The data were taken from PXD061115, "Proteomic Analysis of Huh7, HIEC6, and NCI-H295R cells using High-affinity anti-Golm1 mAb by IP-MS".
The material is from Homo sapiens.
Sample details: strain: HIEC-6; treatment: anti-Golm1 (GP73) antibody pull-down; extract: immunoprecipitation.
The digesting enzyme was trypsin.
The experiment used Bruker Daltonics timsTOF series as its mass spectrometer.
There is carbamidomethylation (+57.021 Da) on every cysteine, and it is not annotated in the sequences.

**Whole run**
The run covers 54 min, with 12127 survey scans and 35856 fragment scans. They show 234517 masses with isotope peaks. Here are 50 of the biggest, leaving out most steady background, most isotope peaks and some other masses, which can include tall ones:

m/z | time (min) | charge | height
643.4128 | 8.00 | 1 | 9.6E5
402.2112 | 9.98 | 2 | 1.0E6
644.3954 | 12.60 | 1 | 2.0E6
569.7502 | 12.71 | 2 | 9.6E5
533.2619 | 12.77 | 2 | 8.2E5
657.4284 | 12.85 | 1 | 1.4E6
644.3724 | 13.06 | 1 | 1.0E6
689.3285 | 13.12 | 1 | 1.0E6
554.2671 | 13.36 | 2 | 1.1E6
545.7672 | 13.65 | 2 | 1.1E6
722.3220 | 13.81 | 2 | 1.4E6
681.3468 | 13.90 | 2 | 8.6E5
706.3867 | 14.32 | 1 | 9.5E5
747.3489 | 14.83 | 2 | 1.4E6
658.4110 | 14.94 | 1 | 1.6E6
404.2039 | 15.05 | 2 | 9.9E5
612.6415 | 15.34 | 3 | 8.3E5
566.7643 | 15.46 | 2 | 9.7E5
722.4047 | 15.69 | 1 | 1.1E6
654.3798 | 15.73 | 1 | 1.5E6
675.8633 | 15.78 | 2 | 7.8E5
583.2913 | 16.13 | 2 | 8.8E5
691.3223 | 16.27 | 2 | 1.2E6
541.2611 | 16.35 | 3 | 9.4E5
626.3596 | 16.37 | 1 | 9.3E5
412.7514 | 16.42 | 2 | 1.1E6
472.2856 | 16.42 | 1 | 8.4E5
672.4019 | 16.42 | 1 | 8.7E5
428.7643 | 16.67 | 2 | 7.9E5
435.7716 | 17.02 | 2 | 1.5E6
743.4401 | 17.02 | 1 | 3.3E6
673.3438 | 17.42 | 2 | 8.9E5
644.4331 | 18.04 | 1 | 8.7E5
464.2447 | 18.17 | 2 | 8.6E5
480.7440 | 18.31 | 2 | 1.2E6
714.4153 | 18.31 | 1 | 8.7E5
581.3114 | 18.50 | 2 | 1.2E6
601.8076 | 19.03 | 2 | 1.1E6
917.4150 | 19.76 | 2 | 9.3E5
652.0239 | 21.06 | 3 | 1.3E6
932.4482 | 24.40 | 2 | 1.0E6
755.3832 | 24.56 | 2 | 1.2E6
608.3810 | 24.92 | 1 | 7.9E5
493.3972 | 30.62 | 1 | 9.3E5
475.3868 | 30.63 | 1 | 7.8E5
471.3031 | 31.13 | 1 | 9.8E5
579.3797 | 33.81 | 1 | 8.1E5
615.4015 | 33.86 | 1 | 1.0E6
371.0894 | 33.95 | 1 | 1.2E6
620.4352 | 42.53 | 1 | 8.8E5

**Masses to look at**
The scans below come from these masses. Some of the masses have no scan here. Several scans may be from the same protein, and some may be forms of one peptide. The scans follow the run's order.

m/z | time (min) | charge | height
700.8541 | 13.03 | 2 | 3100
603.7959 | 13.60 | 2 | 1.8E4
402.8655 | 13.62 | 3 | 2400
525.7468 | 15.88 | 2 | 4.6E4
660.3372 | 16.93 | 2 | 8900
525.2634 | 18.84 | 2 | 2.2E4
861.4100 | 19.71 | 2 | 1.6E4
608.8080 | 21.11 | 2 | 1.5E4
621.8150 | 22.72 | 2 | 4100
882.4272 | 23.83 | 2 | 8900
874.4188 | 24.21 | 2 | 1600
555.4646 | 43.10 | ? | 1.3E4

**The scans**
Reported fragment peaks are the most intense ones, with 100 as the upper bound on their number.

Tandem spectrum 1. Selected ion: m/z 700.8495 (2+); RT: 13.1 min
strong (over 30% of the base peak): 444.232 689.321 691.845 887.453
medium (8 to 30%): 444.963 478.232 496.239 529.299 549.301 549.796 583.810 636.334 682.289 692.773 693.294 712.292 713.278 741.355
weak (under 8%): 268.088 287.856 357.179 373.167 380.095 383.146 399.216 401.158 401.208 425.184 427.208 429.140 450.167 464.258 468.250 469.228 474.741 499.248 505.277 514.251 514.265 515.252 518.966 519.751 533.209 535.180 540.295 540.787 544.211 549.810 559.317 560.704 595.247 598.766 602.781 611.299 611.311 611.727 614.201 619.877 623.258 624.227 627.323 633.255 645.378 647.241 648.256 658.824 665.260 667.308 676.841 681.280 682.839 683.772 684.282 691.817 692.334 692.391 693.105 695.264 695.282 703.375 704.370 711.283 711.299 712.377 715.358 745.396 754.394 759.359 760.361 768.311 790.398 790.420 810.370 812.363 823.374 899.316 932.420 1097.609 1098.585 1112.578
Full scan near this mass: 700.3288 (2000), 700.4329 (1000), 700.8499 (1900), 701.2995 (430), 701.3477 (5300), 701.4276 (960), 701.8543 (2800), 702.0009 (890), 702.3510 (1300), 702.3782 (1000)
Peak assignments: 505.277 is y4; 703.375 is y6; 790.398 is y7; 887.453 is y8; 444.232 is y8^2+; 1097.609 is y10; 549.301 is y10^2+; 636.334 is y12^2+; 514.251 is b5; 611.299 is b6; 401.208 is y3-NH3; 540.295 is y10-H2O^2+; 540.787 is y10-NH3^2+; 583.810 is y11-H2O^2+; 627.323 is y12-H2O^2+; 496.239 is b5-H2O; 691.845 is precursor-H2O^2+; 692.334 is precursor-NH3^2+
Top hit: ESSPIPSPTSDRK
Chance of being right: 0.98
Other contenders: n/a

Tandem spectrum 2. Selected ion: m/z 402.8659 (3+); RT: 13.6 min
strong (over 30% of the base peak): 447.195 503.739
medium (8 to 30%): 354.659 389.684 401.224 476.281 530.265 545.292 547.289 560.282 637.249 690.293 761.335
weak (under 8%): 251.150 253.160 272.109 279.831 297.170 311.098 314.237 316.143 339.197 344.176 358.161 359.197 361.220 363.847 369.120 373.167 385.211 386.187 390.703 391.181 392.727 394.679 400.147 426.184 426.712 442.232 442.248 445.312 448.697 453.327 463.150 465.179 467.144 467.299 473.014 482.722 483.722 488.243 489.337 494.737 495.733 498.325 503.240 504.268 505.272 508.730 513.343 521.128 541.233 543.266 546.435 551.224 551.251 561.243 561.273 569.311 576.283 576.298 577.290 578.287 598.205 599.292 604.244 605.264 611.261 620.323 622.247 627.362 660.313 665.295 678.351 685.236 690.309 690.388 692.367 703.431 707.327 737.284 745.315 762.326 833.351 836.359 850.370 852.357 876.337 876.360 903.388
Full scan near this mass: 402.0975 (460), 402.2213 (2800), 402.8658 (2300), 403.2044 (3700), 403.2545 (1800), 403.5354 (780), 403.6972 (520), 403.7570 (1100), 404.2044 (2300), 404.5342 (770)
Peak assignments: 547.289 is y4; 707.327 is y5; 389.684 is y6^2+; 447.195 is y7^2+; 503.739 is y8^2+; 560.282 is y9^2+; 660.313 is b6; 876.360 is b8; 401.224 is y3-NH3; 530.265 is y4-NH3; 690.293 is y5-NH3; 761.335 is y6-NH3; 494.737 is y8-H2O^2+
Top hit: SLLDACESRR
Chance of being right: 0.99
Other contenders: n/a

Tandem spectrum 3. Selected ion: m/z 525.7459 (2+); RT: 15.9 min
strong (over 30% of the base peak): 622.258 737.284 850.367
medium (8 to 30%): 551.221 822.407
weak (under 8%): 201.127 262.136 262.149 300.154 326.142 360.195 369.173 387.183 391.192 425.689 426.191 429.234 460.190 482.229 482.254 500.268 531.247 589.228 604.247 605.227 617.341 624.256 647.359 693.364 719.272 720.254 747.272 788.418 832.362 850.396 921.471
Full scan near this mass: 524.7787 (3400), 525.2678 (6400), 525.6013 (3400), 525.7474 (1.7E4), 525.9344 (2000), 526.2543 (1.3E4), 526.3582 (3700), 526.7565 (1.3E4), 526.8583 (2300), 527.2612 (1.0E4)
Compared with scan 2, this peptide measures about 156.10 Da lighter. Moved by the same mass, divided by the ion's charge: scan 2's y4 to 391.192 (y3 here), y5 to 551.221 (y4 here), y8^2+ to 425.689 (y7^2+ here), y9^2+ to 482.229 (y8^2+ here).
Peak assignments: 262.149 is y2; 391.192 is y3; 551.221 is y4; 622.258 is y5; 737.284 is y6; 850.367 is y7; 425.689 is y7^2+; 482.229 is y8^2+; 429.234 is b4; 500.268 is b5; 604.247 is y5-H2O; 605.227 is y5-NH3; 719.272 is y6-H2O; 720.254 is y6-NH3; 832.362 is y7-H2O; 482.254 is b5-H2O; 300.154 is internal LDA
Top hit: SLLDACESR
Chance of being right: 0.99
Other contenders: n/a

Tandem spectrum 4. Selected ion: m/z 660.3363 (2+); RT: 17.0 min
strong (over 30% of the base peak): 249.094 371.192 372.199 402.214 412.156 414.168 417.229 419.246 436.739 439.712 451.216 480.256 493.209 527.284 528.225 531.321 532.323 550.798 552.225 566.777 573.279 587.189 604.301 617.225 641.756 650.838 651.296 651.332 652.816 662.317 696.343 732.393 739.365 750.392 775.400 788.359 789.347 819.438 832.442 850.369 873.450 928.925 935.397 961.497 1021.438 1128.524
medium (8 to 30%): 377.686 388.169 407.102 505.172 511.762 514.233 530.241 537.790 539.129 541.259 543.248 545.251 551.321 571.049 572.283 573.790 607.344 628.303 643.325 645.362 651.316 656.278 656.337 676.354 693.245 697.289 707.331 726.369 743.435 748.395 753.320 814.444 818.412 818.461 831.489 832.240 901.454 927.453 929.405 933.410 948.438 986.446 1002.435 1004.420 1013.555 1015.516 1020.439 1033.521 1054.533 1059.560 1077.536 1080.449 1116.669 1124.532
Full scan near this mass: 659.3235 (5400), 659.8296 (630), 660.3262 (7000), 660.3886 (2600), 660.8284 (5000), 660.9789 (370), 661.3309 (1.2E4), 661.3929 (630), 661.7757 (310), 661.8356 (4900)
Peak assignments: 419.246 is y3; 532.323 is y4; 748.395 is y6; 819.438 is y7; 572.283 is b5; 788.359 is b7; 901.454 is b8; 451.216 is b8^2+; 573.279 is b10^2+; 402.214 is y3-NH3; 1128.524 is b10-NH3; 372.199 is a3; 651.332 is precursor-H2O^2+
Top hit: NRETASELLMR
Chance of being right: 0.85
Other contenders: something unlisted (0.15)

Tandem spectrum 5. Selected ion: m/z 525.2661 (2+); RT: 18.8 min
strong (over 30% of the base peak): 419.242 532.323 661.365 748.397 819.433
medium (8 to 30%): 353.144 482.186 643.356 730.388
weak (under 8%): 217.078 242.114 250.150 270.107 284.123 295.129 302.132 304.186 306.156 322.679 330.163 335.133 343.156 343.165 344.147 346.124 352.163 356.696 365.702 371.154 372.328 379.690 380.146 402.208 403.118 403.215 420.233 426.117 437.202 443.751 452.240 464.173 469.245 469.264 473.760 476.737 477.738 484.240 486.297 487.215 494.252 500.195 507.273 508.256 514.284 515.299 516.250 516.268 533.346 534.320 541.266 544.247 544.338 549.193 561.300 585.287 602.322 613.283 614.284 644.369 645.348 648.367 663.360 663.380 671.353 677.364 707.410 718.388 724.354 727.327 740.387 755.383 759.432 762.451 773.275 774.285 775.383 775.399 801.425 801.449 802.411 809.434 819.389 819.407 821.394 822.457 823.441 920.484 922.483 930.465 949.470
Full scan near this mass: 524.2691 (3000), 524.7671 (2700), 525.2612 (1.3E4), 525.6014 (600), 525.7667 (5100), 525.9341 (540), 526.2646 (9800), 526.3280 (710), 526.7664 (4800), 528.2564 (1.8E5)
Against scan 4, this peptide measures about 270.14 Da lighter. Recurring here: scan 4's y3, y4, y6 and y7.
Peak assignments: 306.156 is y2; 419.242 is y3; 532.323 is y4; 661.365 is y5; 748.397 is y6; 819.433 is y7; 920.484 is y8; 302.132 is b3; 515.299 is y4-NH3; 643.356 is y5-H2O; 730.388 is y6-H2O; 801.425 is y7-H2O; 802.411 is y7-NH3; 284.123 is b3-H2O; 371.154 is b4-H2O; 500.195 is b5-H2O; 613.283 is b6-H2O; 217.078 is internal SE; 330.163 is internal SEL
Top hit: ETASELLMR
Chance of being right: 0.99
Other contenders: n/a

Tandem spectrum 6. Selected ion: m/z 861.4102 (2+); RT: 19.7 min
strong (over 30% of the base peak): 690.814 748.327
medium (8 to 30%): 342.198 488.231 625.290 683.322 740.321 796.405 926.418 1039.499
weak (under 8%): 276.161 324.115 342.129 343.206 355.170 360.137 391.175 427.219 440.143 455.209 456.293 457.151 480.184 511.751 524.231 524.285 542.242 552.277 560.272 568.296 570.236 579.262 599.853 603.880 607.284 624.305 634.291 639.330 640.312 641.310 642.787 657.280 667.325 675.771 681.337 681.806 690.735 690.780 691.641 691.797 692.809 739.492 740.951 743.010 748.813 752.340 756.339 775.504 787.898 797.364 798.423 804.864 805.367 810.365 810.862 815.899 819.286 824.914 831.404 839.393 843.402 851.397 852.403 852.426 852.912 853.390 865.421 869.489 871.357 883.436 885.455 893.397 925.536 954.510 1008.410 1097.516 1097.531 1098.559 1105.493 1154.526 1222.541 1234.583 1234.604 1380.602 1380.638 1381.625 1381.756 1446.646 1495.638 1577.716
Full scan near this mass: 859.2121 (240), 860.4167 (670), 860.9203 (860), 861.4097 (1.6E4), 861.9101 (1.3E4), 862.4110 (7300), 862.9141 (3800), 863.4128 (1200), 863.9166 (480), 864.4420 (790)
Peak assignments: 391.175 is y3; 488.231 is y4; 625.290 is y5; 740.321 is y6; 839.393 is y7; 926.418 is y8; 1039.499 is y9; 1154.526 is y10; 690.814 is y12^2+; 1495.638 is y13; 748.327 is y13^2+; 804.864 is y14^2+; 342.198 is b3; 568.296 is b5; 683.322 is b6; 796.405 is b7; 883.436 is b8; 1097.531 is b10; 1234.583 is b11; 607.284 is y5-H2O; 681.806 is y12-H2O^2+; 865.421 is b8-H2O; 852.403 is precursor-H2O^2+; 324.115 is internal DPE-H2O; 342.129 is internal DPE; 455.209 is internal LDPE; 457.151 is internal DPED; 542.242 is internal PEDIS; 641.310 is internal PEDISV
Top hit: LLDPEDISVDHPDEK
Chance of being right: 0.99
Other contenders: n/a

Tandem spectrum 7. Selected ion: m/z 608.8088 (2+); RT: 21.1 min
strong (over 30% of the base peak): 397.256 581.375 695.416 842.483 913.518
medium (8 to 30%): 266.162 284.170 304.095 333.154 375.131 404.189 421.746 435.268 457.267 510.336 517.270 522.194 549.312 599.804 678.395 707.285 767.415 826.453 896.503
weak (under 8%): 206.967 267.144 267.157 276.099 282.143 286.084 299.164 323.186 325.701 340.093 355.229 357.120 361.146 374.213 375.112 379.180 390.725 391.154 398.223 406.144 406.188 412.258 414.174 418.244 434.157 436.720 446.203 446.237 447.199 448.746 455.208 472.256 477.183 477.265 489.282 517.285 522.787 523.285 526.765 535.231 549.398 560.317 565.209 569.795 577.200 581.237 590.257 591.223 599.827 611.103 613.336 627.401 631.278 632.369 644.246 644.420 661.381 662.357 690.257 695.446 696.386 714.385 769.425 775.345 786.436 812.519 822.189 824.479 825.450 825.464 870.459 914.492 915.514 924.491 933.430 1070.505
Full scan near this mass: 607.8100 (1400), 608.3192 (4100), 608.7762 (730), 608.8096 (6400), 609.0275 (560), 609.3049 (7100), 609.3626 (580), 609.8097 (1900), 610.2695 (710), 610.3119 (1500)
Peak assignments: 284.170 is y2; 397.256 is y3; 510.336 is y4; 581.375 is y5; 695.416 is y6; 842.483 is y7; 421.746 is y7^2+; 913.518 is y8; 457.267 is y8^2+; 522.787 is y9^2+; 304.095 is b3; 375.131 is b4; 522.194 is b5; 707.285 is b7; 1070.505 is b10; 266.162 is y2-H2O; 267.144 is y2-NH3; 678.395 is y6-NH3; 825.464 is y7-NH3; 896.503 is y8-NH3; 448.746 is y8-NH3^2+; 286.084 is b3-H2O; 357.120 is b4-H2O; 690.257 is b7-NH3; 276.099 is a3; 599.804 is precursor-H2O^2+; 333.154 is internal AFN; 404.189 is internal AFNA; 435.268 is internal ALIH; 446.237 is internal FNAL; 523.285 is y9^2+ M+1
Top hit: DGMAFNALIHK
Chance of being right: 0.99
Other contenders: n/a

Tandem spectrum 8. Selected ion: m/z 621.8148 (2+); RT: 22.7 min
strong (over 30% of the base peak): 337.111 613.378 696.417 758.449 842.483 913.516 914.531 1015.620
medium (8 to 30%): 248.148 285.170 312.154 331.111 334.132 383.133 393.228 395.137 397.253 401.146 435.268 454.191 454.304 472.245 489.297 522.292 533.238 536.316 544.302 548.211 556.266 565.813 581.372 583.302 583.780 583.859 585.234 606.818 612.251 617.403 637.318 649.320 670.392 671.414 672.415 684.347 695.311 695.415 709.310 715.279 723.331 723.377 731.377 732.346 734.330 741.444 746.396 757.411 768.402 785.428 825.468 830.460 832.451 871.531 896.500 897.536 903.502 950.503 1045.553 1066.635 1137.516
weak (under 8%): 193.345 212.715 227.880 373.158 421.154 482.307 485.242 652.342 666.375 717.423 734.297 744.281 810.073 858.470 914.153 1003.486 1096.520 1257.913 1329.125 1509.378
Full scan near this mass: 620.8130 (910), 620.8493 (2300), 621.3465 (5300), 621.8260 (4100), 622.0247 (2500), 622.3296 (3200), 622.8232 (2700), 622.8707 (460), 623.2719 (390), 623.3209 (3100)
Relative to scan 7, the neutral mass is about 26.01 Da heavier. Shared peaks include scan 7's y3, y5, y6, y7 and y8. Moved by the same mass: scan 7's b4 to 401.146, b5 to 548.211, b10 to 1096.520.
Peak assignments: 397.253 is y3; 581.372 is y5; 695.415 is y6; 842.483 is y7; 913.516 is y8; 401.146 is b4; 548.211 is b5; 1096.520 is b10; 896.500 is y8-NH3; 383.133 is b4-H2O; 715.279 is b7-H2O; 435.268 is internal ALIH
Top hit: [Delta:H(2)C(2)]-DGMAFNALIHK
Chance of being right: 0.55
Other contenders: something unlisted (0.45)

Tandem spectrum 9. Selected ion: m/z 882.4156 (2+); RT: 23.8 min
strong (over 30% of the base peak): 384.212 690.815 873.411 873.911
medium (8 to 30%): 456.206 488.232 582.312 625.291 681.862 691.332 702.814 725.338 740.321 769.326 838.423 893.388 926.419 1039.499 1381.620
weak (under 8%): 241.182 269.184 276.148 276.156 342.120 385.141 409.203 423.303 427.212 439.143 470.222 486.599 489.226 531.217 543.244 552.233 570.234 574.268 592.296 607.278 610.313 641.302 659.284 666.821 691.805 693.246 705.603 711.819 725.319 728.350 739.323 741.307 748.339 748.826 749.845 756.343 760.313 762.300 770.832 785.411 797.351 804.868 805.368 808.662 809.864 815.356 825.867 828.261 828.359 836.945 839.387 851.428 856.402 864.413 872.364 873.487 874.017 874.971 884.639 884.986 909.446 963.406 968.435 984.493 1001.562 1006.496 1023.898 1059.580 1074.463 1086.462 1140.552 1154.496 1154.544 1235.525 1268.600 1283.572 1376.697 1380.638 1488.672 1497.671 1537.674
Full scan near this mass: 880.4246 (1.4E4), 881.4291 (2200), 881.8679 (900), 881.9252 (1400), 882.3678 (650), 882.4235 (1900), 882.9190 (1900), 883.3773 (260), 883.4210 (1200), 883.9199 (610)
Relative to scan 6, this peptide measures about 42.01 Da heavier. Recurring here: that scan's y6, y7, y8, y9, y10, y12^2+, y13^2+ and y14^2+. Moved by the same mass: that scan's b3 to 384.212, b5 to 610.313, b6 to 725.338, b7 to 838.423.
Peak assignments: 276.156 is y2; 488.232 is y4; 625.291 is y5; 740.321 is y6; 839.387 is y7; 926.419 is y8; 1039.499 is y9; 1154.544 is y10; 1283.572 is y11; 1380.638 is y12; 690.815 is y12^2+; 748.339 is y13^2+; 804.868 is y14^2+; 269.184 is b2; 384.212 is b3; 610.313 is b5; 725.338 is b6; 838.423 is b7; 1488.672 is b13; 470.222 is y4-H2O; 607.278 is y5-H2O; 739.323 is y13-H2O^2+; 592.296 is b5-H2O; 1006.496 is b9-H2O; 582.312 is a5; 873.411 is precursor-H2O^2+; 873.911 is precursor-NH3^2+; 805.368 is y14^2+ M+1
Top hit: [Acetyl]-LLDPEDISVDHPDEK
Chance of being right: 0.80
Other contenders: something unlisted (0.20)

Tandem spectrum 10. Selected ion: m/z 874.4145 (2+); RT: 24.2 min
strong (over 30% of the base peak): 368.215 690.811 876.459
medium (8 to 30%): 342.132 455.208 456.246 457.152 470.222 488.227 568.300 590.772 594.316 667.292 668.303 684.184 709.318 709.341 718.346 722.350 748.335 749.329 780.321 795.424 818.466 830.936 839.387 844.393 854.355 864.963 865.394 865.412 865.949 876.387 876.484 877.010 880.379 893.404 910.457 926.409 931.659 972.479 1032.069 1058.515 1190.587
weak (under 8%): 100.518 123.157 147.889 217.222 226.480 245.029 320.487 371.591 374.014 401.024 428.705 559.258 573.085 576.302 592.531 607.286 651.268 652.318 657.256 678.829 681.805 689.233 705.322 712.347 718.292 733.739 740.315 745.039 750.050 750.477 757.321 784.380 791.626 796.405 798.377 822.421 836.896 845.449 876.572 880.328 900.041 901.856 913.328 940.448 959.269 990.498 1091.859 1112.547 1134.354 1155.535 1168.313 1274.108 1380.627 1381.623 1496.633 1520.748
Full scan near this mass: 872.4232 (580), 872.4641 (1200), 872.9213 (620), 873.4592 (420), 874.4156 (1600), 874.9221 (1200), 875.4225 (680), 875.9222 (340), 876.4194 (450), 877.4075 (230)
Relative to scan 6, this peptide measures about 26.01 Da heavier. The peaks in common include scan 6's y4, y6, y7, y8, y12^2+ and y13^2+. Shifted by that mass: scan 6's b3 to 368.215, b5 to 594.316, b6 to 709.341, b7 to 822.421.
Peak assignments: 488.227 is y4; 740.315 is y6; 839.387 is y7; 926.409 is y8; 1380.627 is y12; 690.811 is y12^2+; 748.335 is y13^2+; 368.215 is b3; 594.316 is b5; 709.341 is b6; 822.421 is b7; 470.222 is y4-H2O; 607.286 is y5-H2O; 455.208 is y8-NH3^2+; 681.805 is y12-H2O^2+; 576.302 is b5-H2O; 990.498 is b9-H2O; 865.412 is precursor-H2O^2+; 457.152 is internal DPED; 1381.623 is y12 M+1
Top hit: [Delta:H(2)C(2)]-LLDPEDISVDHPDEK
Chance of being right: 0.90
Other contenders: n/a

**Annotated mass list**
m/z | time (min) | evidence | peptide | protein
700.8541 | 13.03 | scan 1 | ESSPIPSPTSDRK | SPTBN1
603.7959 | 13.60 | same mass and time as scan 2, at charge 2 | SLLDACESRR | SPTBN1
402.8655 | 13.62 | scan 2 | SLLDACESRR | SPTBN1
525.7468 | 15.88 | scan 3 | SLLDACESR | SPTBN1
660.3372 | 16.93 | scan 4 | NRETASELLMR | SPTBN1
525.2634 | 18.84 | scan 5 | ETASELLMR | SPTBN1
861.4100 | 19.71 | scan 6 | LLDPEDISVDHPDEK | SPTBN1
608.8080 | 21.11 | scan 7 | DGMAFNALIHK | SPTBN1
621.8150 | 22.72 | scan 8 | [Delta:H(2)C(2)]-DGMAFNALIHK (uncertain) | SPTBN1, if the peptide is right
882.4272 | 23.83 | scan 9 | [Acetyl]-LLDPEDISVDHPDEK (uncertain) | SPTBN1, if the peptide is right
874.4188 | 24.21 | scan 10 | [Delta:H(2)C(2)]-LLDPEDISVDHPDEK | SPTBN1
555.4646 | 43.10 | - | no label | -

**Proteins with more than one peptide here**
- Scans 1, 2, 3, 4, 5, 6, 7 and 10: 7 peptides of Spectrin beta chain, non-erythrocytic 1 (SPTBN1, Q01082). These scans cover residues 204-214, 250-264, 1260-1270, 1895-1904 and 2163-2175 of its 2364 residues. Scans 8 and 9 may belong here too.